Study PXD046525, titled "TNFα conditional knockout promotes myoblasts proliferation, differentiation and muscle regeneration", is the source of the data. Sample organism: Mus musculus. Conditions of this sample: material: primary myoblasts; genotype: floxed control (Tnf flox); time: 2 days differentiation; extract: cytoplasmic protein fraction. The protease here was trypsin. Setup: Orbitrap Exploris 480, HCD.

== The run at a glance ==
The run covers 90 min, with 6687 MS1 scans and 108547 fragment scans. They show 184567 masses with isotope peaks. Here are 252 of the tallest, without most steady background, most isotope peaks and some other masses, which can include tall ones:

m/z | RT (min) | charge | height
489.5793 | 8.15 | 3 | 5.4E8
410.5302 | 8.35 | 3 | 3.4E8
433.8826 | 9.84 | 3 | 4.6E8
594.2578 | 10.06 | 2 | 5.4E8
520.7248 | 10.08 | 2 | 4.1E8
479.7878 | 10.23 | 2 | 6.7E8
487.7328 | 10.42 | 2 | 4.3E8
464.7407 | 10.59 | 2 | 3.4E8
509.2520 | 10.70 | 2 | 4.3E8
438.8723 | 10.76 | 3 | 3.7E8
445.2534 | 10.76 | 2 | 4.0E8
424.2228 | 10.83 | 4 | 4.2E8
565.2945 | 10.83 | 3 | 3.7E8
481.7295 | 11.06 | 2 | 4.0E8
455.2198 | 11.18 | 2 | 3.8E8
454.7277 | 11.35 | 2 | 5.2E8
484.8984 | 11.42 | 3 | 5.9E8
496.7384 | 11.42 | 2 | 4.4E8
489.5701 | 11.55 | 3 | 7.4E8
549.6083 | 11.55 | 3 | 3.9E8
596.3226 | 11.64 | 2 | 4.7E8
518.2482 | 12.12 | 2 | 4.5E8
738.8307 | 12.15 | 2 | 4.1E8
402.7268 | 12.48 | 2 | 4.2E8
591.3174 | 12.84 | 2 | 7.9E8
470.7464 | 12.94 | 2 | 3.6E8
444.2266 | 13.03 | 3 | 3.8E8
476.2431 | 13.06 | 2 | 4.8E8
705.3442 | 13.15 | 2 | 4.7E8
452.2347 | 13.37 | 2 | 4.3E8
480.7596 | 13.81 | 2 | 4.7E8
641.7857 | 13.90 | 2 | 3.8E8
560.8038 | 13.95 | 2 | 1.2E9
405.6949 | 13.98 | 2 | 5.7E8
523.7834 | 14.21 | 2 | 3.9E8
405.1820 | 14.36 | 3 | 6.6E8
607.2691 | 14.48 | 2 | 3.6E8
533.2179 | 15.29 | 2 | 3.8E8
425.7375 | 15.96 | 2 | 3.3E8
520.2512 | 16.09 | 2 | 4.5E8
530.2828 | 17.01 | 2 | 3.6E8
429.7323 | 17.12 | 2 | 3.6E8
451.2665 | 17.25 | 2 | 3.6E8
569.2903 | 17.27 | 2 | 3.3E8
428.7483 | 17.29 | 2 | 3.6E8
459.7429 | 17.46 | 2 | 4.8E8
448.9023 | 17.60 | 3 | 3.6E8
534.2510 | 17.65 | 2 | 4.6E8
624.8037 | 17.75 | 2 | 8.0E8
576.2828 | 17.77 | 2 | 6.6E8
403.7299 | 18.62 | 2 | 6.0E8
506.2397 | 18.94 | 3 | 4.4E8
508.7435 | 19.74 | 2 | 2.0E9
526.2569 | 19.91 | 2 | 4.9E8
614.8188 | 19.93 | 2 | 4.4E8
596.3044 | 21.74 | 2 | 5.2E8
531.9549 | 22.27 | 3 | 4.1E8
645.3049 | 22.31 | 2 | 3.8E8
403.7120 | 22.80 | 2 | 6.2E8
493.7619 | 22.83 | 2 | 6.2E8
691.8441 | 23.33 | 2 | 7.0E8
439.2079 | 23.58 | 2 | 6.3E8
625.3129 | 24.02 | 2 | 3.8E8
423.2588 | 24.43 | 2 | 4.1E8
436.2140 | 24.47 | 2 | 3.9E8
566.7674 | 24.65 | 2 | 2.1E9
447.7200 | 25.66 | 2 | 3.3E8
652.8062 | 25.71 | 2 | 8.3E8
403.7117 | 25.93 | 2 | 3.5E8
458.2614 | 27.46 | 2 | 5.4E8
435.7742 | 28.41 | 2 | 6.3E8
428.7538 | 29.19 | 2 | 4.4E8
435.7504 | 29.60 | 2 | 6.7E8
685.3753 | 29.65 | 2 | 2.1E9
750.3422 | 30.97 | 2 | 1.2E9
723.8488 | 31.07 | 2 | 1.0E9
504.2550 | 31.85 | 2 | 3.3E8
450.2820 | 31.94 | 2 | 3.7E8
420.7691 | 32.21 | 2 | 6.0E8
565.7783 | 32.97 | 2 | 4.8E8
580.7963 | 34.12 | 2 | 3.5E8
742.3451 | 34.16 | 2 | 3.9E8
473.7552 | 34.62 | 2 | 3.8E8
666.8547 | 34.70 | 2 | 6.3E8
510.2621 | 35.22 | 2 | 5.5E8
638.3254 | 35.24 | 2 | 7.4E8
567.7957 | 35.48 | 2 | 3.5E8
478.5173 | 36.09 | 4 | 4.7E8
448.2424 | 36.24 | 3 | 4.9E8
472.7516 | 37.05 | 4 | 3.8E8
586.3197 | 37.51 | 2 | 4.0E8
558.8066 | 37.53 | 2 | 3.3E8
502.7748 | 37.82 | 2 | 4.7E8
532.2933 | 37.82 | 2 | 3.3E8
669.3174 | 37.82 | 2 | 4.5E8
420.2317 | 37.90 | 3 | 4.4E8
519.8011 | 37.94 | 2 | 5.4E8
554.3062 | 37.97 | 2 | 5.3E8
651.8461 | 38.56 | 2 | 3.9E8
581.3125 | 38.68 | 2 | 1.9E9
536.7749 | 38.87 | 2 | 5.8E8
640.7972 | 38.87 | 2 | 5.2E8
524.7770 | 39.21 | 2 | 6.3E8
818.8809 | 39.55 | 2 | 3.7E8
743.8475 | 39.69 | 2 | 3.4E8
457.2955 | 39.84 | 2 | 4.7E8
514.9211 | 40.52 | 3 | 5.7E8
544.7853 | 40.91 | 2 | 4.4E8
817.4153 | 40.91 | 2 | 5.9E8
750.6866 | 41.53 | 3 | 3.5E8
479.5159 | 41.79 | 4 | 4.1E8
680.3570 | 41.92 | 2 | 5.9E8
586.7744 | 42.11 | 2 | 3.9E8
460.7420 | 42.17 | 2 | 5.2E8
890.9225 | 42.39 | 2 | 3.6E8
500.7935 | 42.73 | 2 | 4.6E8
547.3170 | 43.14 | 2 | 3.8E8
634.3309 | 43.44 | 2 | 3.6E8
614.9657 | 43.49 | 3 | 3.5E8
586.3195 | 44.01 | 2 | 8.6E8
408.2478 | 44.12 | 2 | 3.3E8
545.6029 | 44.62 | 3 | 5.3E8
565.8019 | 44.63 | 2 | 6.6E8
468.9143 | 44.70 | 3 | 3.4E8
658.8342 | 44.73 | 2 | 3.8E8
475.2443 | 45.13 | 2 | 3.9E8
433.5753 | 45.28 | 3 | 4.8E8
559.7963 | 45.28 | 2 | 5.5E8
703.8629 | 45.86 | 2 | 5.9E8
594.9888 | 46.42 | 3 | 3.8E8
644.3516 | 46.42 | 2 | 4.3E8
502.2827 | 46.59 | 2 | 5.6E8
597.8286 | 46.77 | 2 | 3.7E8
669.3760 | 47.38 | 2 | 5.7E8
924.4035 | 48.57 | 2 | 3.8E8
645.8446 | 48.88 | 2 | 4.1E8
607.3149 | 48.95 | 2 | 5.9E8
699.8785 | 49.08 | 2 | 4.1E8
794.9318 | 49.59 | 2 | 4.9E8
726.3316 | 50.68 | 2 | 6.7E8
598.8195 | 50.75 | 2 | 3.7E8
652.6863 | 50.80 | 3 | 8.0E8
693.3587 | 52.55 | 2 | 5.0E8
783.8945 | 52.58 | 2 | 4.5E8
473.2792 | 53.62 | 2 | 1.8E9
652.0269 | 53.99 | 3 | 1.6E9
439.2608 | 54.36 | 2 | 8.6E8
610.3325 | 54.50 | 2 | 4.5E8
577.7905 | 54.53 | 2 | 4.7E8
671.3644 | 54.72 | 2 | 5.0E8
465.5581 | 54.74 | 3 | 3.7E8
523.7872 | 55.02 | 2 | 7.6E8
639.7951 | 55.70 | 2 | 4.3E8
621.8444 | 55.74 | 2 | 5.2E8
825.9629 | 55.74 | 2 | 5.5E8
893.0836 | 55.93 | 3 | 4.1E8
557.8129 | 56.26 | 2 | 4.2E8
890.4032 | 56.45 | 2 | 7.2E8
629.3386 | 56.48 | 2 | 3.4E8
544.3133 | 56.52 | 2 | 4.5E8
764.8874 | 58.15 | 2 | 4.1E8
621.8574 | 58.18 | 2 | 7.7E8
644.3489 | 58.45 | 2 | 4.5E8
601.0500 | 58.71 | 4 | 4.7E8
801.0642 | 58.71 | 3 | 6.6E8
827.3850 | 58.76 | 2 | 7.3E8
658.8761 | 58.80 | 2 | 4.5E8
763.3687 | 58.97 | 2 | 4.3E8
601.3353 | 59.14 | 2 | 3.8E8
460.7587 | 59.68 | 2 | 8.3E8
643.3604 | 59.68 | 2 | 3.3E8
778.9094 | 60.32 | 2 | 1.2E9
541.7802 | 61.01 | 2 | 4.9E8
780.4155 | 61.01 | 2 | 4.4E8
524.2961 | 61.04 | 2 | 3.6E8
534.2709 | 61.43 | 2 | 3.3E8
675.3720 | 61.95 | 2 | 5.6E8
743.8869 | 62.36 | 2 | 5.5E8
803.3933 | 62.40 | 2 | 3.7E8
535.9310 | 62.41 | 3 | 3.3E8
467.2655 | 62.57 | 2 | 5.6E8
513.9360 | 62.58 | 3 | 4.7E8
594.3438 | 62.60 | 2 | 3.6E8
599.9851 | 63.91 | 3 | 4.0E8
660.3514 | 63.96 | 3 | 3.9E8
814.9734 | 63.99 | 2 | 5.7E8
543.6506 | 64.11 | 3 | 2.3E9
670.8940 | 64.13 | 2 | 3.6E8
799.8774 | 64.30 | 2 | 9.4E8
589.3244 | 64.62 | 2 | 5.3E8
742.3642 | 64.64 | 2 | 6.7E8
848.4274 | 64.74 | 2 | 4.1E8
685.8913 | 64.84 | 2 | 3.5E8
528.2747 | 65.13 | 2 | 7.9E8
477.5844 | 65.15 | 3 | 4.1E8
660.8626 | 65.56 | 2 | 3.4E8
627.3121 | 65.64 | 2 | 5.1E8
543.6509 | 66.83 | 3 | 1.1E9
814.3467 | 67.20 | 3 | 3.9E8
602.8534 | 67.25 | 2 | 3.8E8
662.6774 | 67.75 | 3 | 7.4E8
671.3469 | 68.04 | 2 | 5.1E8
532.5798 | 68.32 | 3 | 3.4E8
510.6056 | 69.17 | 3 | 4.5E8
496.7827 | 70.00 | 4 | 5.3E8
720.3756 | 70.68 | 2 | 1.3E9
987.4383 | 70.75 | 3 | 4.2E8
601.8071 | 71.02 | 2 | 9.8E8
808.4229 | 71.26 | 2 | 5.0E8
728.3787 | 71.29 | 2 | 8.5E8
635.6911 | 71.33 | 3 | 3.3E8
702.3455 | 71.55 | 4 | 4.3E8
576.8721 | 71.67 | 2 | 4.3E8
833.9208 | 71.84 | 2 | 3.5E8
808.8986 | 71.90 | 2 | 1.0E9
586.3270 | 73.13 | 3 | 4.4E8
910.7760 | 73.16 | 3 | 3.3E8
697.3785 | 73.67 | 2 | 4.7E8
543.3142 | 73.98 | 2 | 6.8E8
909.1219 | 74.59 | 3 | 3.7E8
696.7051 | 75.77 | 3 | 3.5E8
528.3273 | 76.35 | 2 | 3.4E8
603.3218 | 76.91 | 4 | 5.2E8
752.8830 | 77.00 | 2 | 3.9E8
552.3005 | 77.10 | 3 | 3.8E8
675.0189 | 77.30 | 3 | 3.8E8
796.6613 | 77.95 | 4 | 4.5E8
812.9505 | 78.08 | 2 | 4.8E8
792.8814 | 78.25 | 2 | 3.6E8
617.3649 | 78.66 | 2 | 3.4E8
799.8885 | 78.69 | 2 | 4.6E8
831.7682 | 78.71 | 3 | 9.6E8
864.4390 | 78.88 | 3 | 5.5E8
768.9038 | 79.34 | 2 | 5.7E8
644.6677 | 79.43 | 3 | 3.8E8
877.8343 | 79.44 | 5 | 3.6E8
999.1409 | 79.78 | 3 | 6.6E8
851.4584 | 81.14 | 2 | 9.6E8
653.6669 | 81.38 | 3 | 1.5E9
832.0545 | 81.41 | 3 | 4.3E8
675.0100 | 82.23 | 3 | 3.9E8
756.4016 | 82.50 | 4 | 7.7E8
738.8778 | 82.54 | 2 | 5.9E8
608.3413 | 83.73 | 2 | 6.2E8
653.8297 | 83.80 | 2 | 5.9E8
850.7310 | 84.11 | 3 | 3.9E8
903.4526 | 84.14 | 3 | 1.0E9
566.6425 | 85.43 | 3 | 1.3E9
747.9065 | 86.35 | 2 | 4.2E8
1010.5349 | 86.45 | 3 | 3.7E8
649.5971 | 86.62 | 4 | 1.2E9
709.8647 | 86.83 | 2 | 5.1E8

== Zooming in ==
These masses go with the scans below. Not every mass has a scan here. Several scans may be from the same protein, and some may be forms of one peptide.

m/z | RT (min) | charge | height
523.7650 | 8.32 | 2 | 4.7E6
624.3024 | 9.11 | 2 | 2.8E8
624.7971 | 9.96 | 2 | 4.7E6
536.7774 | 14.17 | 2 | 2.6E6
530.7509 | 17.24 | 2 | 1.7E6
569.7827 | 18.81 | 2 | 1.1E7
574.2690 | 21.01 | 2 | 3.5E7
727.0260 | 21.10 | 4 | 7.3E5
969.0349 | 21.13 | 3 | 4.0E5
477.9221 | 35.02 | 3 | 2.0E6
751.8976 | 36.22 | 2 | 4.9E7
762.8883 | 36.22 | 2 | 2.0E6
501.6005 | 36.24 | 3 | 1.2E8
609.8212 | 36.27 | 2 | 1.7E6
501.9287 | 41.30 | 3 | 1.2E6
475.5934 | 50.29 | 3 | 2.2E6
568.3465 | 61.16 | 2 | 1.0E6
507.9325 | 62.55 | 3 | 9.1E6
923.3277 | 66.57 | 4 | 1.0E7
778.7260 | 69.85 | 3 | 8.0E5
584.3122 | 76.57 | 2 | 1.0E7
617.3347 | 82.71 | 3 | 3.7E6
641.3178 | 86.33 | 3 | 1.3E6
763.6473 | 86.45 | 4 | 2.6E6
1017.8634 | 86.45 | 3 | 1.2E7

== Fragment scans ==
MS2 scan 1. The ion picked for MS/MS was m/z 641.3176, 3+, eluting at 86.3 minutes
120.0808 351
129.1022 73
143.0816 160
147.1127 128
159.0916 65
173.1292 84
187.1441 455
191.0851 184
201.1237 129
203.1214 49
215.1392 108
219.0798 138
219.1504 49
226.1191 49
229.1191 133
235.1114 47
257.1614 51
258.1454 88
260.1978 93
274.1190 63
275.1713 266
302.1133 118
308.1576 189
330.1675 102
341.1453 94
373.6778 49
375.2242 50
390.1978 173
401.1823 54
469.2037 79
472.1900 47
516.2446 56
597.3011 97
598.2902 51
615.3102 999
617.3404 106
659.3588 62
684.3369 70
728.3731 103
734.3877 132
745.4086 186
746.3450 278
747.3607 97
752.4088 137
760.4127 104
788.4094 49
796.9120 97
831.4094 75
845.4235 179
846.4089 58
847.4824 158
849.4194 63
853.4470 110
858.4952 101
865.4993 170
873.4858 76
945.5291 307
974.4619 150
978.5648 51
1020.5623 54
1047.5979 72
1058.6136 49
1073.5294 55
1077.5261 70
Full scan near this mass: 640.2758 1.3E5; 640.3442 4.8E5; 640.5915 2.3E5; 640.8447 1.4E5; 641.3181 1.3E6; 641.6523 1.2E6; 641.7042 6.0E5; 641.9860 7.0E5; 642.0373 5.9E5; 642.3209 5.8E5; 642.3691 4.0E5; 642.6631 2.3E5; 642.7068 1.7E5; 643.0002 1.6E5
Assignments:
147.1127  y(1)
275.1713  y(2)
390.1978  y(3)
308.1576  y(5)^2
746.3450  y(6)
373.6778  y(6)^2
845.4235  y(7)
974.4619  y(8)
1073.5294  y(9)
215.1392  b(2)
330.1675  b(3)
516.2446  b(4)
615.3102  b(5)
849.4194  b(7)
1077.5261  b(9)
129.1022  y(1)-H2O
257.1614  y(2)-H2O
258.1454  y(2)-NH3
597.3011  b(5)-H2O
684.3369  b(6)-H2O
831.4094  b(7)-H2O
187.1441  a(2)
201.1237  int. ID-CO
226.1191  int. PQ
229.1191  int. ID
274.1190  int. DW-CO
302.1133  int. DW
341.1453  int. PQN[+0.9840]
401.1823  int. DWV
469.2037  int. PQN[+0.9840]Q
120.0808  immonium F
159.0916  immonium W
What it could be: {"TIDWVSFVEVMPQN[+0.9840]QK": "99%"}

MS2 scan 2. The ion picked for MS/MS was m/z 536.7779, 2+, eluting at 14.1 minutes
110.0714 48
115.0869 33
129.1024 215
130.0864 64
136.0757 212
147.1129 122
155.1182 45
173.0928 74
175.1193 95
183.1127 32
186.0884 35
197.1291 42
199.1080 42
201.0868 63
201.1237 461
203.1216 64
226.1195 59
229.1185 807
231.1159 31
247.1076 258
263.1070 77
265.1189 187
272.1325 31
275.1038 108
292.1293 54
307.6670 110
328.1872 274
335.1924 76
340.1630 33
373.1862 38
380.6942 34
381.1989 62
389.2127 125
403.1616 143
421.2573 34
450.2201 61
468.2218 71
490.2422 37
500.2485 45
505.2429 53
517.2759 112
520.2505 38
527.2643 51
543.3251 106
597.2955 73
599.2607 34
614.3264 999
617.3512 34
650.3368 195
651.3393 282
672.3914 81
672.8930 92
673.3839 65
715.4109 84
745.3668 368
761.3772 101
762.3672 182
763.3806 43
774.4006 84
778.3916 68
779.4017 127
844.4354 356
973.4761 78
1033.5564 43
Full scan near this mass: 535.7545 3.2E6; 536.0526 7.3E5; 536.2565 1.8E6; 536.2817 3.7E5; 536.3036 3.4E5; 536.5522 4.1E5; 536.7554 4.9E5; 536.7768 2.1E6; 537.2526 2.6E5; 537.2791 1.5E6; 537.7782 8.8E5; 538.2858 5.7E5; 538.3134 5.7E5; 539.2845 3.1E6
Assignments:
147.1129  y(1)
389.2127  y(3)
517.2759  y(4)
614.3264  y(5)
307.6670  y(5)^2
745.3668  y(6)
373.1862  y(6)^2
844.4354  y(7)
973.4761  y(8)
229.1185  b(2)
328.1872  b(3)
129.1024  y(1)-H2O
130.0864  y(1)-NH3
500.2485  y(4)-NH3
597.2955  y(5)-NH3
201.1237  a(2)
203.1216  int. VM-CO
226.1195  int. PQ
231.1159  int. VM
340.1630  int. PQN
468.2218  int. PQNQ
What it could be: {"VEVMPQNQK": "99%"}

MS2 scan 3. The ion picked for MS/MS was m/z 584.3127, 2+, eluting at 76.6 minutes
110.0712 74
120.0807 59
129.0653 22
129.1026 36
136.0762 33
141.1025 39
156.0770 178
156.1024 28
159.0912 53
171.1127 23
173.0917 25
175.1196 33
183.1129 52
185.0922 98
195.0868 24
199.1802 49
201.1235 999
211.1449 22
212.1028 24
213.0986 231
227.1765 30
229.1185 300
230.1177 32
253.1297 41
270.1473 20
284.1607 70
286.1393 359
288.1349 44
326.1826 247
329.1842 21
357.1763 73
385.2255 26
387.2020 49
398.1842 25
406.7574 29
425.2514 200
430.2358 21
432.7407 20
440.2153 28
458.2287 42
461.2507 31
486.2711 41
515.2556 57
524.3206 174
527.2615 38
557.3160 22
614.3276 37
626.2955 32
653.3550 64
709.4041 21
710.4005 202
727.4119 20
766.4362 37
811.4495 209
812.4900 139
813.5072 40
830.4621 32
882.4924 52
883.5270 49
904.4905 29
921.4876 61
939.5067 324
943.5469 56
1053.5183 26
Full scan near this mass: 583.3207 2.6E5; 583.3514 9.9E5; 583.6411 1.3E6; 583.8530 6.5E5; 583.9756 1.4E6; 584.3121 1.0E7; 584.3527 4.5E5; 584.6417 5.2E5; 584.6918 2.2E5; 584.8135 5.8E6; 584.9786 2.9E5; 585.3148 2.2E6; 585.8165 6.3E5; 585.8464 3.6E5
Assignments:
156.0770  y(1)
213.0986  y(2)
326.1826  y(3)
425.2514  y(4)
524.3206  y(5)
710.4005  y(6)
811.4495  y(7)
882.4924  y(8)
939.5067  y(9)
229.1185  b(2)
286.1393  b(3)
357.1763  b(4)
458.2287  b(5)
195.0868  y(2)-H2O
432.7407  y(8)-H2O^2
921.4876  y(9)-H2O
461.2507  y(9)-H2O^2
440.2153  b(5)-H2O
626.2955  b(6)-H2O
201.1235  a(2)
329.1842  a(4)
129.0653  int. GA
171.1127  int. LG
173.0917  int. AT
288.1349  int. TW
385.2255  int. WVV
387.2020  int. TWV
486.2711  int. TWVV
110.0712  immonium H
159.0912  immonium W
What it could be: {"DLGATWVVLGH": "99%"}

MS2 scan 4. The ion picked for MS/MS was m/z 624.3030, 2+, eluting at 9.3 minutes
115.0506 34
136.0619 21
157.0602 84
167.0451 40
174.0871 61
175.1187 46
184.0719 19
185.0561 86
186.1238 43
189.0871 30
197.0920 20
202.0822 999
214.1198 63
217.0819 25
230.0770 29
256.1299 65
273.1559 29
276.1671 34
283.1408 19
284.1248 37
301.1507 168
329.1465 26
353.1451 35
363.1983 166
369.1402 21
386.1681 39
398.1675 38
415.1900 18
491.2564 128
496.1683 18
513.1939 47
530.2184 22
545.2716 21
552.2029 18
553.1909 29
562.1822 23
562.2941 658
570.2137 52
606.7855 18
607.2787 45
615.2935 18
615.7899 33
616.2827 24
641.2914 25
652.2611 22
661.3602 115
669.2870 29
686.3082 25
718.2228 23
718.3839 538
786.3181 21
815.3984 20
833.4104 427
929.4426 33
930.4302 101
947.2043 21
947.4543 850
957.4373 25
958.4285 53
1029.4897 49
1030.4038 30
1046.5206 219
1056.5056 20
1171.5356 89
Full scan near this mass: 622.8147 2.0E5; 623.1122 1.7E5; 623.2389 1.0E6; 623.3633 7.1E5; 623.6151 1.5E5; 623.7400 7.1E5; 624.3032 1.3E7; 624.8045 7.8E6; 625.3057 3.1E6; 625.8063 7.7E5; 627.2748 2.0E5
Assignments:
175.1187  y(1)
276.1671  y(2)
363.1983  y(3)
491.2564  y(4)
562.2941  y(5)
661.3602  y(6)
718.3839  y(7)
833.4104  y(8)
947.4543  y(9)
1046.5206  y(10)
202.0822  b(2)
301.1507  b(3)
415.1900  b(4)
530.2184  b(5)
686.3082  b(7)
545.2716  y(5)-NH3
815.3984  y(8)-H2O
929.4426  y(9)-H2O
930.4302  y(9)-NH3
1029.4897  y(10)-NH3
184.0719  b(2)-H2O
185.0561  b(2)-NH3
283.1408  b(3)-H2O
284.1248  b(3)-NH3
398.1675  b(4)-NH3
513.1939  b(5)-NH3
570.2137  b(6)-NH3
669.2870  b(7)-NH3
174.0871  a(2)
273.1559  a(3)
615.2935  p-H2O^2
615.7899  p-NH3^2
186.1238  int. NV-CO
189.0871  int. ST
214.1198  int. NV
230.0770  int. ND
329.1465  int. VND
386.1681  int. VNDG
What it could be: {"SNVNDGVAQSTR": "99%"}

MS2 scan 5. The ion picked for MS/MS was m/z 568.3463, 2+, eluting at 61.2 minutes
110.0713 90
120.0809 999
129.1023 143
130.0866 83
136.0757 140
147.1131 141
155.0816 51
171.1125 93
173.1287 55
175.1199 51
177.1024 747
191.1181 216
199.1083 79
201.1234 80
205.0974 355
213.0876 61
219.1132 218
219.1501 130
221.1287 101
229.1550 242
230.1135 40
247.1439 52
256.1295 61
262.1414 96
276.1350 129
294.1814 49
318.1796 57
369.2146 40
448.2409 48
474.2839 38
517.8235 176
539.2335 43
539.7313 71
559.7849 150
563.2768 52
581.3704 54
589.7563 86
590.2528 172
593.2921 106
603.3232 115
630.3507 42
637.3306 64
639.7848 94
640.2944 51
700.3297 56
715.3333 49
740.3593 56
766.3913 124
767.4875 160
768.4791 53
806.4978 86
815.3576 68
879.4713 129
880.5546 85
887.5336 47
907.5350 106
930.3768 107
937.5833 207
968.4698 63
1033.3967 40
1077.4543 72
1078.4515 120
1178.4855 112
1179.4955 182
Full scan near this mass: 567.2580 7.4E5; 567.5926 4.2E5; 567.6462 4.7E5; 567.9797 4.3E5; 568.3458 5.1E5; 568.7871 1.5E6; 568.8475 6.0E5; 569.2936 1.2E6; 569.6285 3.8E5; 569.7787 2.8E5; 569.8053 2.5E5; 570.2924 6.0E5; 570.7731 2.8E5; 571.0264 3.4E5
Assignments:
229.1550  y(2)
581.3704  y(5)
767.4875  y(7)
880.5546  y(8)
937.5833  y(9)
517.8235  y(10)^2
199.1083  b(2)
256.1295  b(3)
369.2146  b(4)
907.5350  b(9)
171.1125  a(2)
What it could be: {"TPGLSVRPVPL": "99%"}

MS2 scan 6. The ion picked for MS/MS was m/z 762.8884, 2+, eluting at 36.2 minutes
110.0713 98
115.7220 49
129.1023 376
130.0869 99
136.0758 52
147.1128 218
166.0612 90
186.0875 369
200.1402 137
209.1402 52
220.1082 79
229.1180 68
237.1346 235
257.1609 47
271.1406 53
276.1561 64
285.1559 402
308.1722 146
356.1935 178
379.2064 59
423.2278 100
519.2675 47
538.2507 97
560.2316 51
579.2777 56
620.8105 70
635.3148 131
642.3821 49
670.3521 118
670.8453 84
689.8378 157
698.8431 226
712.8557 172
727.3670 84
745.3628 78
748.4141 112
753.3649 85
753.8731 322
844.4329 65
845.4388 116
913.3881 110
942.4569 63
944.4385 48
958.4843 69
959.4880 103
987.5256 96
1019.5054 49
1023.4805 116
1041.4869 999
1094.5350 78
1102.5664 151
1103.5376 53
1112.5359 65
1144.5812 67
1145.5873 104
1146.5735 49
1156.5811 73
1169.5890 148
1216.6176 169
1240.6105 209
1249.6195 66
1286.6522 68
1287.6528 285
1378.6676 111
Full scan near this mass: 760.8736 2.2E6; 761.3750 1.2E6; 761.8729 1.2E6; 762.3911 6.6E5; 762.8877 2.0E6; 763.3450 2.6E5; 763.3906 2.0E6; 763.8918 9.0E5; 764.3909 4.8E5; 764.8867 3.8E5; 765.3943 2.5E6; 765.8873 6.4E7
Assignments:
147.1128  y(1)
276.1561  y(2)
423.2278  y(3)
538.2507  y(4)
944.4385  y(8)
1041.4869  y(9)
1169.5890  y(10)
1240.6105  y(11)
620.8105  y(11)^2
670.3521  y(12)^2
727.3670  y(13)^2
186.0875  b(2)
285.1559  b(3)
356.1935  b(4)
987.5256  b(10)
1102.5664  b(11)
1249.6195  b(12)
1378.6676  b(13)
689.8378  b(13)^2
129.1023  y(1)-H2O
130.0869  y(1)-NH3
1023.4805  y(9)-H2O
257.1609  a(3)
753.8731  p-H2O^2
200.1402  int. AK
What it could be: {"ANVAKPGLVDDFEK with a sodium ion in place of a proton (+21.982 Da); the site is not settled": "90%"}

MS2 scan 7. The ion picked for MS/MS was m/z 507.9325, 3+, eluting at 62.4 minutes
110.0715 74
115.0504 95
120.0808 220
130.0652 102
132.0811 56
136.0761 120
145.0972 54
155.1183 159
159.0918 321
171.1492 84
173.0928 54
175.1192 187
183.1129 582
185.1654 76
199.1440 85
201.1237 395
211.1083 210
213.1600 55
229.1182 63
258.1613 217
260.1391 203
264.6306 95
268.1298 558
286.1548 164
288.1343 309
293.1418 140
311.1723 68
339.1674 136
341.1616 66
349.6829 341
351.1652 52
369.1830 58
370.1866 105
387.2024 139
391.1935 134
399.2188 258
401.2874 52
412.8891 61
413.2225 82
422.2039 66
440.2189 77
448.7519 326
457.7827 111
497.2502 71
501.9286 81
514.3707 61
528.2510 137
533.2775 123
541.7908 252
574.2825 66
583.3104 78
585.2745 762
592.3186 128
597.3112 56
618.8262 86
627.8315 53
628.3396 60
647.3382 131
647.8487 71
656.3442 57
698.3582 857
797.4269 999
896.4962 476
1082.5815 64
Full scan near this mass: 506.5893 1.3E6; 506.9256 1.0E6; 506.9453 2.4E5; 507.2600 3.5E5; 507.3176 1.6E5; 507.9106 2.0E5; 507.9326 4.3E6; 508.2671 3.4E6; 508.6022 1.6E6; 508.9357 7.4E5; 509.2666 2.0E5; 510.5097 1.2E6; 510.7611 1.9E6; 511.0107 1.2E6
Assignments:
175.1192  y(1)
391.1935  y(3)
528.2510  y(4)
264.6306  y(4)^2
585.2745  y(5)
293.1418  y(5)^2
698.3582  y(6)
349.6829  y(6)^2
797.4269  y(7)
399.2188  y(7)^2
896.4962  y(8)
448.7519  y(8)^2
1082.5815  y(9)
541.7908  y(9)^2
592.3186  y(10)^2
627.8315  y(11)^2
656.3442  y(12)^2
211.1083  b(2)
268.1298  b(3)
339.1674  b(4)
440.2189  b(5)
286.1548  y(2)-H2O
533.2775  y(9)-NH3^2
583.3104  y(10)-H2O^2
618.8262  y(11)-H2O^2
647.3382  y(12)-H2O^2
422.2039  b(5)-H2O
183.1129  a(2)
311.1723  a(4)
501.9286  p-H2O^3
145.0972  int. AT-CO
171.1492  int. VV-CO
173.0928  int. AT
185.1654  int. VL-CO
199.1440  int. VV
213.1600  int. VL
260.1391  int. TW-CO
288.1343  int. TW
387.2024  int. TWV
110.0715  immonium H
159.0918  immonium W
What it could be: {"D[-18.0106]LGATWVVLGHSER": "75%", "DLGAT[-18.0106]WVVLGHSER": "5%"}
The peaks do not settle the modification site.

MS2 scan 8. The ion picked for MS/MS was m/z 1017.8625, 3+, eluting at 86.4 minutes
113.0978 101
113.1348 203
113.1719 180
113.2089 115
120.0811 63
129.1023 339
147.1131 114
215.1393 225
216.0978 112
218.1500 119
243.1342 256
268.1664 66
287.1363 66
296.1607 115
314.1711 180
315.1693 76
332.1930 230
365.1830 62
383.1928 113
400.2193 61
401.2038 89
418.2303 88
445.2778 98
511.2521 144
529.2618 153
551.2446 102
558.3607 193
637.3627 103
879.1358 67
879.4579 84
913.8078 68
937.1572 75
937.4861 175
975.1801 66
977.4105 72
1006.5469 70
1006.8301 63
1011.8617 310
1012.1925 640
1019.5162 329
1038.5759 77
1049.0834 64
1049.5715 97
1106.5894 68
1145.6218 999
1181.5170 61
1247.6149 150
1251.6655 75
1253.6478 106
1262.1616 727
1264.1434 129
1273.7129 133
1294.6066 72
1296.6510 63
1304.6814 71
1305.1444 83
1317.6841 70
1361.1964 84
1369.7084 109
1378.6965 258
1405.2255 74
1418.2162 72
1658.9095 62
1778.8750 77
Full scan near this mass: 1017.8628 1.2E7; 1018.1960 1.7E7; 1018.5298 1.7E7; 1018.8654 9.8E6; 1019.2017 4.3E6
Assignments:
147.1131  y(1)
218.1500  y(2)
332.1930  y(3)
445.2778  y(4)
558.3607  y(5)
1145.6218  y(10)
1273.7129  y(11)
637.3627  y(11)^2
1658.9095  y(16)
1106.5894  y(21)^2
1262.1616  y(24)^2
1369.7084  y(26)^2
1405.2255  y(27)^2
937.1572  y(27)^3
243.1342  b(2)
314.1711  b(3)
401.2038  b(4)
529.2618  b(5)
977.4105  b(9)
1181.5170  b(11)
1294.6066  b(12)
1778.8750  b(18)
1247.6149  b(24)^2
129.1023  y(1)-H2O
315.1693  y(3)-NH3
1253.6478  y(24)-NH3^2
1317.6841  y(25)-NH3^2
1361.1964  y(26)-NH3^2
296.1607  b(3)-H2O
383.1928  b(4)-H2O
511.2521  b(5)-H2O
215.1393  a(2)
1011.8617  p-H2O^3
1012.1925  p-NH3^3
216.0978  int. SQ
287.1363  int. ASQ
400.2193  int. LASQ
120.0811  immonium F
937.4861  y(27)^3 isotope
What it could be: {"ELASQPDVDGFLVGGASLKPEFVDIINAK and a sodium ion in place of a proton (+21.982 Da), position not fixed by the fragments": "90%"}

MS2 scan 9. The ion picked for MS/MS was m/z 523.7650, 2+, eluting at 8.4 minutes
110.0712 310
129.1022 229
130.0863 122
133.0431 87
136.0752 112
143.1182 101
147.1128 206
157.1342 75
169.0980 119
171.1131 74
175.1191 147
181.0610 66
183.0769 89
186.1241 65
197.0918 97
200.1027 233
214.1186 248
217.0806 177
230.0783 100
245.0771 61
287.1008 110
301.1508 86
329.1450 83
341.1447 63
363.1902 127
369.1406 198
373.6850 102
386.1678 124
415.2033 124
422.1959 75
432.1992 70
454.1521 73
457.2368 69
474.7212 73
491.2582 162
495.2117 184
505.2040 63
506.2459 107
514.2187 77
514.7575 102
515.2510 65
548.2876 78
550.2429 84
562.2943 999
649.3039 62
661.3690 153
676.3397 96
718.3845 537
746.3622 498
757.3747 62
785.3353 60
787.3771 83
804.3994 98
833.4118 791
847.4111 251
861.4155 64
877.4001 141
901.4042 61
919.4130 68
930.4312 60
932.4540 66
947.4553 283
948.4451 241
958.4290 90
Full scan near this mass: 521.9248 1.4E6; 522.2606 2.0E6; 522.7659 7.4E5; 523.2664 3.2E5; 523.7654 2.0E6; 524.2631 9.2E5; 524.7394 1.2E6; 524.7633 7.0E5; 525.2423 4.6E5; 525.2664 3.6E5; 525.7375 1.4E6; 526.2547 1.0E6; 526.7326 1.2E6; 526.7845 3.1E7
Compared with scan 4, the neutral mass is about 201.08 Da lighter. The peaks in common include that scan's y(1), y(4), y(5), y(6), y(7), y(8) and y(9). Shifted by that mass: that scan's b(4) to 214.1186 (b(2) here), b(5) to 329.1450 (b(3) here).
Assignments:
175.1191  y(1)
491.2582  y(4)
562.2943  y(5)
661.3690  y(6)
718.3845  y(7)
833.4118  y(8)
947.4553  y(9)
214.1186  b(2)
329.1450  b(3)
386.1678  b(4)
930.4312  y(9)-NH3
197.0918  b(2)-NH3
369.1406  b(4)-NH3
186.1241  a(2)
301.1508  a(3)
514.7575  p-H2O^2
515.2510  p-NH3^2
143.1182  int. VA-CO
171.1131  int. VA
200.1027  int. AQ
230.0783  int. ND
287.1008  int. NDG
What it could be: {"VNDGVAQSTR": "99%"}

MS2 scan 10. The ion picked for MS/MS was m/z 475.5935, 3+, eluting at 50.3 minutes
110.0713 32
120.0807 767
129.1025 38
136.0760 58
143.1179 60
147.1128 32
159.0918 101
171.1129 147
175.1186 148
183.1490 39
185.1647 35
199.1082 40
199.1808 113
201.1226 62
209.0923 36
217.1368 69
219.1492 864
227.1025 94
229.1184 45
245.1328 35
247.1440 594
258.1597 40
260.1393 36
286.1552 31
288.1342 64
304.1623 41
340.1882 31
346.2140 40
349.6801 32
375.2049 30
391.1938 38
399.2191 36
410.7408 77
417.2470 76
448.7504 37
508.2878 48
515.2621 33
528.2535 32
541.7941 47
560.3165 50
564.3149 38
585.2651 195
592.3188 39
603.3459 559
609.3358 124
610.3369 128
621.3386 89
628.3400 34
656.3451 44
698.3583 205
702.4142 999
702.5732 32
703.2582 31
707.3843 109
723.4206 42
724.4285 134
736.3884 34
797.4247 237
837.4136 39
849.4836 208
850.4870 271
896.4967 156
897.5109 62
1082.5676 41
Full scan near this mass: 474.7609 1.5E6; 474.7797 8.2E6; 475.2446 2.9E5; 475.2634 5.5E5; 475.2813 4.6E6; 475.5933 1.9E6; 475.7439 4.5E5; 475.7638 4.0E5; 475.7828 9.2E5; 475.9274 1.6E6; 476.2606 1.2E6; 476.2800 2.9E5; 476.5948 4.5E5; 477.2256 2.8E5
Assignments:
175.1186  y(1)
304.1623  y(2)
391.1938  y(3)
528.2535  y(4)
585.2651  y(5)
698.3583  y(6)
349.6801  y(6)^2
797.4247  y(7)
399.2191  y(7)^2
896.4967  y(8)
448.7504  y(8)^2
1082.5676  y(9)
541.7941  y(9)^2
592.3188  y(10)^2
656.3451  y(12)^2
171.1129  b(2)
628.3400  b(6)
897.5109  b(9)
286.1552  y(2)-H2O
610.3369  b(6)-H2O
143.1179  a(2)
110.0713  immonium H
159.0918  immonium W
What it could be: {"LGATWVVLGHSER": "99%"}

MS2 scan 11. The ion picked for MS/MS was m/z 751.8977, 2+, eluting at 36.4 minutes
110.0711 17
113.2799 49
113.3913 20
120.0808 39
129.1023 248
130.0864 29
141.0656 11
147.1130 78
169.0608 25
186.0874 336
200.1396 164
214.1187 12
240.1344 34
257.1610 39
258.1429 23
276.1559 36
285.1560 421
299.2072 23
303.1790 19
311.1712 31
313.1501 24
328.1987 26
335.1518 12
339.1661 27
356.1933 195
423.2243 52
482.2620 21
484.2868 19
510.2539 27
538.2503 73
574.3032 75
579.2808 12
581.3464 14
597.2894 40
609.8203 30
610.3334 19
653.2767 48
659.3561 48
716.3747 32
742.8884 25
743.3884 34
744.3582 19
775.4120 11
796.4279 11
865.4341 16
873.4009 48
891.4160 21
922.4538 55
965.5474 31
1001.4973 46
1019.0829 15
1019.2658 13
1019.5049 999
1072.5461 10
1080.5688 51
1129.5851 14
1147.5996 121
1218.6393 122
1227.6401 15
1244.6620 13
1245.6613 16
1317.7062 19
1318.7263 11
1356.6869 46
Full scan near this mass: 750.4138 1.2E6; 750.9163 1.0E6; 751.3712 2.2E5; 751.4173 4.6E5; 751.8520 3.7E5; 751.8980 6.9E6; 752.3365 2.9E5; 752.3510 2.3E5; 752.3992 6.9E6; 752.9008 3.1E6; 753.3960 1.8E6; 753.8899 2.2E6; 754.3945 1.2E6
Against scan 6, the neutral mass is about 21.98 Da lighter. Recurring here: scan 6's b(2), b(3), b(4), y(1), y(2), y(3) and y(4). Moved by the same mass: scan 6's b(10) to 965.5474, b(11) to 1080.5688, b(12) to 1227.6401, b(13) to 1356.6869, y(8) to 922.4538.
Assignments:
147.1130  y(1)
276.1559  y(2)
423.2243  y(3)
538.2503  y(4)
653.2767  y(5)
865.4341  y(7)
922.4538  y(8)
1019.5049  y(9)
510.2539  y(9)^2
1147.5996  y(10)
574.3032  y(10)^2
1218.6393  y(11)
609.8203  y(11)^2
1317.7062  y(12)
659.3561  y(12)^2
716.3747  y(13)^2
186.0874  b(2)
285.1560  b(3)
356.1933  b(4)
484.2868  b(5)
581.3464  b(6)
965.5474  b(10)
1080.5688  b(11)
1227.6401  b(12)
1356.6869  b(13)
129.1023  y(1)-H2O
130.0864  y(1)-NH3
258.1429  y(2)-H2O
1001.4973  y(9)-H2O
1129.5851  y(10)-H2O
169.0608  b(2)-NH3
339.1661  b(4)-NH3
311.1712  b(7)-NH3^2
257.1610  a(3)
328.1987  a(4)
742.8884  p-H2O^2
743.3884  p-NH3^2
200.1396  int. AK
214.1187  int. NV
299.2072  int. VAK
482.2620  int. PGLVD
597.2894  int. PGLVDD
120.0808  immonium F
What it could be: {"ANVAKPGLVDDFEK": "99%"}

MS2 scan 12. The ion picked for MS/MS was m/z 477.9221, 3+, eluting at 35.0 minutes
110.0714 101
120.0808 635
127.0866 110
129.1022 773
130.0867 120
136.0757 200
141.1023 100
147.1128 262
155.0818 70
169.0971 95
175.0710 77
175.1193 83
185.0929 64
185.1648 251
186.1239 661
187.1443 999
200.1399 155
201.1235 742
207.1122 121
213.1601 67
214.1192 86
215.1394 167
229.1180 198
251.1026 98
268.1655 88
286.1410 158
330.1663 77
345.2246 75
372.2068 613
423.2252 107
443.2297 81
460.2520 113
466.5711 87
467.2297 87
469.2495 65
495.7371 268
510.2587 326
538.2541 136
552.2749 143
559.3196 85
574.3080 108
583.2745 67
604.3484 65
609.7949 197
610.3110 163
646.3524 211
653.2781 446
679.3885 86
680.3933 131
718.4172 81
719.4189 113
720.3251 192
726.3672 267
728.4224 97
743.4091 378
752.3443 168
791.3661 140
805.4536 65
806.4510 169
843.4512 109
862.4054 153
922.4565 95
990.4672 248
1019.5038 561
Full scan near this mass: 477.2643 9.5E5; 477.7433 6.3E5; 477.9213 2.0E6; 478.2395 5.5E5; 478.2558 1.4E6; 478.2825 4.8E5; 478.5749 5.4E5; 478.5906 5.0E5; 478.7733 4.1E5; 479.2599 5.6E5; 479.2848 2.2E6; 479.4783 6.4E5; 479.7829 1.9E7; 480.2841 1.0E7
Against scan 11, the neutral mass is about 71.04 Da lighter. Shared peaks include that scan's y(1), y(3), y(4), y(5), y(8), y(9), y(9)^2 and y(10)^2. Shifted by that mass: scan 11's b(3) to 214.1192 (b(2) here).
Assignments:
147.1128  y(1)
423.2252  y(3)
538.2541  y(4)
653.2781  y(5)
752.3443  y(6)
922.4565  y(8)
1019.5038  y(9)
510.2587  y(9)^2
574.3080  y(10)^2
214.1192  b(2)
129.1022  y(1)-H2O
130.0867  y(1)-NH3
186.1239  a(2)
268.1655  int. PGL
120.0808  immonium F
What it could be: {"NVAKPGLVDDFEK": "99%"}

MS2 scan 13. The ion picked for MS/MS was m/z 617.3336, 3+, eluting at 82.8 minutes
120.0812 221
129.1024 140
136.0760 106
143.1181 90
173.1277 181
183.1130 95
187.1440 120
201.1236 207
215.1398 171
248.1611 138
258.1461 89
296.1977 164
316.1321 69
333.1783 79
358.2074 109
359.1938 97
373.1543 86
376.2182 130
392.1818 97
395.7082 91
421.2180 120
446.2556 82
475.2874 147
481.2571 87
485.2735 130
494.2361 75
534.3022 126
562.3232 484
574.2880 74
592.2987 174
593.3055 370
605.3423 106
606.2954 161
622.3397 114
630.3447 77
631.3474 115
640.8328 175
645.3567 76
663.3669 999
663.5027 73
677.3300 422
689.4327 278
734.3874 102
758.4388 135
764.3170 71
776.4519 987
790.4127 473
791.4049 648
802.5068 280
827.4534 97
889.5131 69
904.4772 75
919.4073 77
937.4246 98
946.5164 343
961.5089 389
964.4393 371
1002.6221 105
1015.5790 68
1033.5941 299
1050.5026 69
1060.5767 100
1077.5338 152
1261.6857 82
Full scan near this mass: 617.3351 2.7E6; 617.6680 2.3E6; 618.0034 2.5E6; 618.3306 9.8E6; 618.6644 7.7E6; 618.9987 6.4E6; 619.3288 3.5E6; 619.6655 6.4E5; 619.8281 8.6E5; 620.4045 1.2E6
Assignments:
333.1783  y(3)
446.2556  y(4)
606.2954  y(5)
677.3300  y(6)
790.4127  y(7)
395.7082  y(7)^2
946.5164  y(9)
421.2180  b(4)
534.3022  b(5)
605.3423  b(6)
734.3874  b(7)
791.4049  b(8)
904.4772  b(9)
961.5089  b(10)
481.2571  b(10)^2
1060.5767  b(11)
129.1024  y(1)-H2O
258.1461  y(2)-H2O
What it could be: {"[+26.0157]-VSHALAEGLGVIAC[+57.0215]IGEK": "30%"}

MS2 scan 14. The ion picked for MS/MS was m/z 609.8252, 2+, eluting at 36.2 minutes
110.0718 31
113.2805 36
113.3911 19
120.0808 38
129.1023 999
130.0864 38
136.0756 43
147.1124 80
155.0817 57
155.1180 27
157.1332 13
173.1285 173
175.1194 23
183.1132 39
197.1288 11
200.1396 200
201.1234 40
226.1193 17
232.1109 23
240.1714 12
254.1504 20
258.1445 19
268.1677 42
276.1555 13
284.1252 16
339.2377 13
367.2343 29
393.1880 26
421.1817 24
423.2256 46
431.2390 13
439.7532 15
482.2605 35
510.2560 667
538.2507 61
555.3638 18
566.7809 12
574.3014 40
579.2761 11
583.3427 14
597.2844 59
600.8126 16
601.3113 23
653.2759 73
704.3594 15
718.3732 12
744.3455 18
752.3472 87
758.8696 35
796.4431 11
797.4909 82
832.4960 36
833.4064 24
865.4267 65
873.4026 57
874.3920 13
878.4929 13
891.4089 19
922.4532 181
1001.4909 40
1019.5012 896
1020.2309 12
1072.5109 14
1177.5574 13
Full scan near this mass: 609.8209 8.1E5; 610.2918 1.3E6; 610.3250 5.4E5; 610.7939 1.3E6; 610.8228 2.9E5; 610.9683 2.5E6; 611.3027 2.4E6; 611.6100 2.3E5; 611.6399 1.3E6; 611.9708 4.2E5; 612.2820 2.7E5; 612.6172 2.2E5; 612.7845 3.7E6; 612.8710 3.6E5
Relative to scan 12, this peptide measures about 213.11 Da lighter. The peaks in common include scan 12's y(3), y(4), y(5), y(6), y(8), y(9), y(9)^2 and y(10)^2.
Assignments:
147.1124  y(1)
276.1555  y(2)
423.2256  y(3)
538.2507  y(4)
653.2759  y(5)
752.3472  y(6)
865.4267  y(7)
922.4532  y(8)
1019.5012  y(9)
510.2560  y(9)^2
574.3014  y(10)^2
200.1396  b(2)
129.1023  y(1)-H2O
130.0864  y(1)-NH3
258.1445  y(2)-H2O
1001.4909  y(9)-H2O
183.1132  b(2)-NH3
600.8126  p-H2O^2
601.3113  p-NH3^2
155.0817  int. PG
268.1677  int. PGL
367.2343  int. PGLV
482.2605  int. PGLVD
597.2844  int. PGLVDD
120.0808  immonium F
What it could be: {"AKPGLVDDFEK": "99%"}

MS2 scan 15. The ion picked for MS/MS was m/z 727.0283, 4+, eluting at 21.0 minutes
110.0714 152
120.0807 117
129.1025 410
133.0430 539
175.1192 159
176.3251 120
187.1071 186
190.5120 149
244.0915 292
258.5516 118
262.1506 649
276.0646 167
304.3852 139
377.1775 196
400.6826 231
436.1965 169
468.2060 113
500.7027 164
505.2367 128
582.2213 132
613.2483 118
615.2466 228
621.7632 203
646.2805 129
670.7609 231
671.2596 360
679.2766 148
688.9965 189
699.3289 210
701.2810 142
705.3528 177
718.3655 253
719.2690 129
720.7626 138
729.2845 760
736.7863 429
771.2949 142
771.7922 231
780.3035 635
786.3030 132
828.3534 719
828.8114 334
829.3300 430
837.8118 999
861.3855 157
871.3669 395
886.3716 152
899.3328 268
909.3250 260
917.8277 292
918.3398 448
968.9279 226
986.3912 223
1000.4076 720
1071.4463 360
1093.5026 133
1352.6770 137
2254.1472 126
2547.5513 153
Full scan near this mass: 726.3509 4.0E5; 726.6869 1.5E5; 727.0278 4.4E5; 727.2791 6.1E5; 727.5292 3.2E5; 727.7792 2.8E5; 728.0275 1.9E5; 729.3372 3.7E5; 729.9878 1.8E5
Assignments:
175.1192  y(1)
262.1506  y(2)
377.1775  y(3)
505.2367  y(4)
699.3289  y(6)
871.3669  y(8)
986.3912  y(9)
615.2466  y(11)^2
679.2766  y(12)^2
736.7863  y(13)^2
780.3035  y(14)^2
837.8118  y(15)^2
917.8277  y(16)^2
582.2213  b(5)
729.2845  b(6)
828.3534  b(7)
1000.4076  b(9)
500.7027  b(9)^2
1071.4463  b(10)
670.7609  y(12)-NH3^2
771.2949  y(14)-H2O^2
771.7922  y(14)-NH3^2
828.8114  y(15)-H2O^2
909.3250  y(16)-NH3^2
187.1071  a(2)
244.0915  int. DQ
276.0646  int. C[+57.0215]D
110.0714  immonium H
120.0807  immonium F
133.0430  immonium C(cam)
671.2596  y(12)-NH3^2 isotope
What it could be: {"DVDHDFVGDAC[+57.0215]DSDQDQDGDGHQDSR": "99%"}

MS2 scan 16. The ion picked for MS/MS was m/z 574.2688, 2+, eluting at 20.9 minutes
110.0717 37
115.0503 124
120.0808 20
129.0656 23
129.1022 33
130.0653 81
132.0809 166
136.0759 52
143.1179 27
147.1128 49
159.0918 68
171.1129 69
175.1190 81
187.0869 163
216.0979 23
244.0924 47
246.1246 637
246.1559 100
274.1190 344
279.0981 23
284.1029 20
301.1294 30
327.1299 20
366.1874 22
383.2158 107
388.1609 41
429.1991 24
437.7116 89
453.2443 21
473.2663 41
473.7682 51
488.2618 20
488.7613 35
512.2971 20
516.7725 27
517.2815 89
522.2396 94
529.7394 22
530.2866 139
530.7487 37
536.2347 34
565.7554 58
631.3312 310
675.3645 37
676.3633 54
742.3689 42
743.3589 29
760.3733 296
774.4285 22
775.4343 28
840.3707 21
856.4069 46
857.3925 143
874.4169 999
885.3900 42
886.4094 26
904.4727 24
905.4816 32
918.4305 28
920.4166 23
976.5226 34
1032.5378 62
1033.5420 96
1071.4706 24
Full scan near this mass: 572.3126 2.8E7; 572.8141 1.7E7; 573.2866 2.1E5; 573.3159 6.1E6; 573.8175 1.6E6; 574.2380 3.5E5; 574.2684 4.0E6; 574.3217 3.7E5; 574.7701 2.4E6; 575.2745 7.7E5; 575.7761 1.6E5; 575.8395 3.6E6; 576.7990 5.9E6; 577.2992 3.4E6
Assignments:
175.1190  y(1)
246.1559  y(2)
383.2158  y(3)
530.2866  y(4)
631.3312  y(5)
760.3733  y(6)
874.4169  y(7)
437.7116  y(7)^2
530.7487  y(8)^2
274.1190  b(2)
388.1609  b(3)
366.1874  y(3)-NH3
742.3689  y(6)-H2O
856.4069  y(7)-H2O
857.3925  y(7)-NH3
429.1991  y(7)-NH3^2
522.2396  y(8)-NH3^2
246.1246  a(2)
565.7554  p-NH3^2
216.0979  int. NE-CO
244.0924  int. NE
301.1294  int. WN
110.0717  immonium H
120.0808  immonium F
159.0918  immonium W
What it could be: {"SWNETFHAR": "99%"}

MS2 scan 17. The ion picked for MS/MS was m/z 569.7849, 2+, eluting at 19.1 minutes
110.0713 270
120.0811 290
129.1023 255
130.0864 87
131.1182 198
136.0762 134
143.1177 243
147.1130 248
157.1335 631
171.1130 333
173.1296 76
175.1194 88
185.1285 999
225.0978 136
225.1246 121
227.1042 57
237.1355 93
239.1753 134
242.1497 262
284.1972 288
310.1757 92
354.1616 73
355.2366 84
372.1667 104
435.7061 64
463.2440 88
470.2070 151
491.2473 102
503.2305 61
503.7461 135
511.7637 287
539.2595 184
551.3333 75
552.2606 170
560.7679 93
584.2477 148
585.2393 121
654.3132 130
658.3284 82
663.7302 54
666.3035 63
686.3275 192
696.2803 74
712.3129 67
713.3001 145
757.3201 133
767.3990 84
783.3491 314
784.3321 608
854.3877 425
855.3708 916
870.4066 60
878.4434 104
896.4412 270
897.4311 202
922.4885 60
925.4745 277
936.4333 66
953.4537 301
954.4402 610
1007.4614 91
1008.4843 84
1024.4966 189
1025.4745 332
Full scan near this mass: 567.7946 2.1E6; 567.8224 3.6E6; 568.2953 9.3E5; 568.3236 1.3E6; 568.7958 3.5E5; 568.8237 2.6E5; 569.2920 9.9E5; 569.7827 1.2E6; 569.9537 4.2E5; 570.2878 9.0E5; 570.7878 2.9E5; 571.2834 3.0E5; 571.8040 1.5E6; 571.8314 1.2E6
Assignments:
147.1130  y(1)
310.1757  y(2)
470.2070  y(3)
585.2393  y(4)
713.3001  y(5)
784.3321  y(6)
855.3708  y(7)
954.4402  y(8)
1025.4745  y(9)
185.1285  b(2)
284.1972  b(3)
355.2366  b(4)
129.1023  y(1)-H2O
130.0864  y(1)-NH3
157.1335  a(2)
143.1177  int. AV-CO
171.1130  int. AV
242.1497  int. AVA
136.0762  immonium Y
What it could be: {"IAVAAQN[+0.9840]C[+57.0215]YK": "90%", "IAVAAQ[+0.9840]NC[+57.0215]YK": "10%"}
The peaks do not settle the modification site.

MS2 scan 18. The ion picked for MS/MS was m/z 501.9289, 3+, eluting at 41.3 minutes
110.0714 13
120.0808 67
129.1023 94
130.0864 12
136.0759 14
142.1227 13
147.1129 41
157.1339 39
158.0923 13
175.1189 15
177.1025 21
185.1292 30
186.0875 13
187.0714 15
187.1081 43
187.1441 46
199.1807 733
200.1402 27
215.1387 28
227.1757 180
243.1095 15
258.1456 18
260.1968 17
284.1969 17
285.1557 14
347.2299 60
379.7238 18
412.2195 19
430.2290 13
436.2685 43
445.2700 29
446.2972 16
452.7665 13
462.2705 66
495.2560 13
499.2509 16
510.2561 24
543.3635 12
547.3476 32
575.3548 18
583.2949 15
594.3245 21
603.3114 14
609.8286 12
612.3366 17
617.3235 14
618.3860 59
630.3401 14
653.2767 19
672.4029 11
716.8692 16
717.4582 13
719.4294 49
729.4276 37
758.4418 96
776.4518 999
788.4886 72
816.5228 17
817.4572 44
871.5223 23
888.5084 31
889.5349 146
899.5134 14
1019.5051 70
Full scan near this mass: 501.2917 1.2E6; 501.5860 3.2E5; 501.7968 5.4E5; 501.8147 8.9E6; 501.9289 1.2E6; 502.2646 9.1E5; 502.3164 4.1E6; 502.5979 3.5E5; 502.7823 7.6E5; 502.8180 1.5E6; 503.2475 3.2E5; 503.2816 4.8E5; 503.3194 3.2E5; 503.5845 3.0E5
Against scan 11, the neutral mass is about 0.98 Da heavier. The peaks in common include scan 11's y(1), y(5), y(9) and y(9)^2. Shifted by that mass, divided by the ion's charge: scan 11's b(2) to 187.0714, y(13)^2 to 716.8692.
Assignments:
147.1129  y(1)
653.2767  y(5)
1019.5051  y(9)
510.2561  y(9)^2
716.8692  y(13)^2
187.0714  b(2)
129.1023  y(1)-H2O
130.0864  y(1)-NH3
258.1456  a(3)
120.0808  immonium F
What it could be: {"AN[+0.9840]VAKPGLVDDFEK": "80%"}

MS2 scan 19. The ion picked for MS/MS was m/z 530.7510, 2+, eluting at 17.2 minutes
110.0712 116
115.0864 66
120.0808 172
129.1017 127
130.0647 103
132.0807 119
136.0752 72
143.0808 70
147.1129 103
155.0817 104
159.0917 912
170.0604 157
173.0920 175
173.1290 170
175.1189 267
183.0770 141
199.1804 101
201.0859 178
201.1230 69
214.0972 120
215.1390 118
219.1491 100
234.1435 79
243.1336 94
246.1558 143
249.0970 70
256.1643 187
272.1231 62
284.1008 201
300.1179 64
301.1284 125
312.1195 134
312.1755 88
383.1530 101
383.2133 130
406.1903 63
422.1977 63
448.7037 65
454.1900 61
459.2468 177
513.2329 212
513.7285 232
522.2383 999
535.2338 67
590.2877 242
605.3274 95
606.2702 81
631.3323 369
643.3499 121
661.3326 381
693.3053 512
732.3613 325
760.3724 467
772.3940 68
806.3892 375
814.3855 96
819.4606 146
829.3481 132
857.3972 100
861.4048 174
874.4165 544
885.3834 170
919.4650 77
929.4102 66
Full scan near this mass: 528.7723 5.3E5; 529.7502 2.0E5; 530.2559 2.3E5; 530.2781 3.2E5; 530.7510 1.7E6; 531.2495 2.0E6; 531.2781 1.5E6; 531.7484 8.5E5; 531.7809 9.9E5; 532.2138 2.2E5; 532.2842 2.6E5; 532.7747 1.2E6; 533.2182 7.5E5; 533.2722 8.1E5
Against scan 16, this peptide measures about 87.04 Da lighter. The peaks in common include that scan's y(1), y(2), y(3), y(5), y(6) and y(7). Shifted by that mass: scan 16's b(3) to 301.1284 (b(2) here).
Assignments:
175.1189  y(1)
246.1558  y(2)
383.2133  y(3)
631.3323  y(5)
760.3724  y(6)
874.4165  y(7)
301.1284  b(2)
857.3972  y(7)-NH3
284.1008  b(2)-NH3
522.2383  p-NH3^2
110.0712  immonium H
120.0808  immonium F
159.0917  immonium W
What it could be: {"WNETFHAR": "99%"}

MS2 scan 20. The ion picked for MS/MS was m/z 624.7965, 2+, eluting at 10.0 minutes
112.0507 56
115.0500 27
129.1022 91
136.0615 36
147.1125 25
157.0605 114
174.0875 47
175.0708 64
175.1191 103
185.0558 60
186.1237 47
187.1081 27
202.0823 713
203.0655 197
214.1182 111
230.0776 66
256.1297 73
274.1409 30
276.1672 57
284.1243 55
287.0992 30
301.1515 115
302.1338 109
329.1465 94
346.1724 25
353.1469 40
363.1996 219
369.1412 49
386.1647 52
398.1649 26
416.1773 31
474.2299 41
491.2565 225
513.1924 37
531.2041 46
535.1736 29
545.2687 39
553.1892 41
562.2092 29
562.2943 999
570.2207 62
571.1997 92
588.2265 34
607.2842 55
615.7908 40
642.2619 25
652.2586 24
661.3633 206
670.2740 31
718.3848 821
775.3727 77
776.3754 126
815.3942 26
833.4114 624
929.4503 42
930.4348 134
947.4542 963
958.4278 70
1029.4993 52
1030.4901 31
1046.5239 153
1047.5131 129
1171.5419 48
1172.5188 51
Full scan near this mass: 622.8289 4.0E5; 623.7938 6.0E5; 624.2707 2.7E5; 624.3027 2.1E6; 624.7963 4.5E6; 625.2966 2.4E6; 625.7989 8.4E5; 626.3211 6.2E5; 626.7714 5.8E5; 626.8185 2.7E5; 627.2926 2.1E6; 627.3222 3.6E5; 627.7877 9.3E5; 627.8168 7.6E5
Compared with scan 4, the neutral mass is about 0.99 Da heavier. Recurring here: scan 4's y(3), y(4), y(5), y(6), y(7), y(8), y(9) and y(10). Shifted by that mass: scan 4's b(2) to 203.0655, b(3) to 302.1338, b(4) to 416.1773, b(5) to 531.2041.
Assignments:
175.1191  y(1)
276.1672  y(2)
363.1996  y(3)
491.2565  y(4)
562.2943  y(5)
661.3633  y(6)
718.3848  y(7)
833.4114  y(8)
947.4542  y(9)
474.2299  y(9)^2
1046.5239  y(10)
203.0655  b(2)
302.1338  b(3)
416.1773  b(4)
531.2041  b(5)
588.2265  b(6)
346.1724  y(3)-NH3
545.2687  y(5)-NH3
815.3942  y(8)-H2O
929.4503  y(9)-H2O
930.4348  y(9)-NH3
1029.4993  y(10)-NH3
185.0558  b(2)-H2O
284.1243  b(3)-H2O
398.1649  b(4)-H2O
513.1924  b(5)-H2O
570.2207  b(6)-H2O
571.1997  b(6)-NH3
670.2740  b(7)-NH3
175.0708  a(2)
274.1409  a(3)
615.7908  p-H2O^2
186.1237  int. VN-CO
202.0823  int. ND-CO
214.1182  int. VN
230.0776  int. ND
287.0992  int. NDG
329.1465  int. N[+0.9840]VN
386.1647  int. VNDG
What it could be: {"SN[+0.9840]VNDGVAQSTR": "90%"}

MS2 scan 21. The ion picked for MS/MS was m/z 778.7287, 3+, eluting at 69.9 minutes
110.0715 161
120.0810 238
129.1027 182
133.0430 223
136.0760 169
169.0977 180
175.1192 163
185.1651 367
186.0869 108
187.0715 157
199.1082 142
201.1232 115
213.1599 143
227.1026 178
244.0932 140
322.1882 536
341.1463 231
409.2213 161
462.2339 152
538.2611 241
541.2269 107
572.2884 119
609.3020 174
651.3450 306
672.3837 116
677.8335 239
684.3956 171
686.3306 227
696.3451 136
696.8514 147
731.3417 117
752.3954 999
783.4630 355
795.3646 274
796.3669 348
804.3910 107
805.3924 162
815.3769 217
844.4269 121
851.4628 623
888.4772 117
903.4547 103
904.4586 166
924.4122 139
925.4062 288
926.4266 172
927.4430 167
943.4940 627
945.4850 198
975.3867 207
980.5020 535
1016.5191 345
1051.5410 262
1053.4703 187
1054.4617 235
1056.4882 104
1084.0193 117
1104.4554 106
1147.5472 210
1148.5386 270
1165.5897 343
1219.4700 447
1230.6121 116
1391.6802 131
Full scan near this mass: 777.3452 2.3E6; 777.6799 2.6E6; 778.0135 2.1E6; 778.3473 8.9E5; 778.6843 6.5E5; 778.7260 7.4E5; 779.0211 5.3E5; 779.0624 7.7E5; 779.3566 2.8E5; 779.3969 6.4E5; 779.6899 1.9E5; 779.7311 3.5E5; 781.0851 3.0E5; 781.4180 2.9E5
Assignments:
175.1192  y(1)
322.1882  y(2)
538.2611  y(4)
651.3450  y(5)
752.3954  y(6)
851.4628  y(7)
980.5020  y(8)
1051.5410  y(9)
1165.5897  y(10)
1391.6802  y(12)
696.3451  y(12)^2
213.1599  b(2)
684.3956  b(6)
783.4630  b(7)
943.4940  b(8)
677.8335  b(12)^2
185.1651  a(2)
186.0869  int. NA
199.1082  int. PE-CO
201.1232  int. VT
227.1026  int. PE
244.0932  int. EN
341.1463  int. PEN
541.2269  int. PENAE
120.0810  immonium F
133.0430  immonium C(cam)
696.8514  y(12)^2 isotope
What it could be: {"VIDKIDVC[+57.0215]PENAEVTLTDFR": "99%"}
Another precursor seems to contribute: AFVHWYVGEGMEEGEFSEAR, charge 3, m/z 777.35; its peaks: y(4) 462.2339, y(5) 609.3020, y(7) 795.3646, b(7) 903.4547, y(8) 924.4122

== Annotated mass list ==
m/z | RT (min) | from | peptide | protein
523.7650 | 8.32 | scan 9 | VNDGVAQSTR | Tpi1
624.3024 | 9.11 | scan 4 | SNVNDGVAQSTR | Tpi1
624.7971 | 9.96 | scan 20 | SN[+0.9840]VNDGVAQSTR | Tpi1
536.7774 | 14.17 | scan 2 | VEVMPQNQK | Atp5pd
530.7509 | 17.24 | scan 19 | WNETFHAR | Atp5pd
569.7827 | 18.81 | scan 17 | IAVAAQN[+0.9840]C[+57.0215]YK (site uncertain) | Tpi1
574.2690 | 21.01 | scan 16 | SWNETFHAR | Atp5pd
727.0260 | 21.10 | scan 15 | DVDHDFVGDAC[+57.0215]DSDQDQDGDGHQDSR | Comp
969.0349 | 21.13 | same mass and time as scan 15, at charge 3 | DVDHDFVGDAC[+57.0215]DSDQDQDGDGHQDSR | Comp
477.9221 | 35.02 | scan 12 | NVAKPGLVDDFEK | Atp5pd
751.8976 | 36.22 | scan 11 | ANVAKPGLVDDFEK | Atp5pd
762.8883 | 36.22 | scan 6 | ANVAKPGLVDDFEK with a sodium ion in place of a proton (+21.982 Da); the site is not settled | Atp5pd
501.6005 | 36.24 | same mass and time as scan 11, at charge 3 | ANVAKPGLVDDFEK | Atp5pd
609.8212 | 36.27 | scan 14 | AKPGLVDDFEK | Atp5pd
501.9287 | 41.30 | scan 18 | AN[+0.9840]VAKPGLVDDFEK (uncertain) | Atp5pd, if the peptide is right
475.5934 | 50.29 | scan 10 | LGATWVVLGHSER | Tpi1
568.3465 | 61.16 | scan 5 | TPGLSVRPVPL | Comp
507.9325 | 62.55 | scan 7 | D[-18.0106]LGATWVVLGHSER (site uncertain) | Tpi1
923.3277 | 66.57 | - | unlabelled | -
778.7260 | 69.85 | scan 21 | VIDKIDVC[+57.0215]PENAEVTLTDFR | Comp
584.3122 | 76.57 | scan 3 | DLGATWVVLGH | Tpi1
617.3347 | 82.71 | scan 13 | [+26.0157]-VSHALAEGLGVIAC[+57.0215]IGEK (only a guess) | Tpi1, if the peptide is right
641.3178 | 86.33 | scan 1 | TIDWVSFVEVMPQN[+0.9840]QK | Atp5pd
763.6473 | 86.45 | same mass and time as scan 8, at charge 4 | ELASQPDVDGFLVGGASLKPEFVDIINAK and a sodium ion in place of a proton (+21.982 Da), position not fixed by the fragments | Tpi1
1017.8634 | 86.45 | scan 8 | ELASQPDVDGFLVGGASLKPEFVDIINAK with a sodium ion in place of a proton (+21.982 Da) (unlocalised) | Tpi1

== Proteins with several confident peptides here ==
- Scans 1, 2, 6, 11, 12, 14, 16 and 19: 7 peptides of ATP synthase peripheral stalk subunit d, mitochondrial (Atp5pd, Q9DCX2). These scans cover residues 10-25, 33-41 and 59-72 of its 161 residues. Scan 18 may belong here too.
- Scans 3, 4, 7, 8, 9, 10, 17 and 20: 7 peptides of Triosephosphate isomerase (Tpi1, P17751). These scans cover residues 60-69, 86-99, 195-206 and 220-248 of its 249 residues. Scan 13 may belong here too.
- Scans 5, 15 and 21: 3 peptides of Cartilage oligomeric matrix protein (Comp, Q9R0G6). These scans cover residues 78-88, 418-443 and 511-530 of its 755 residues.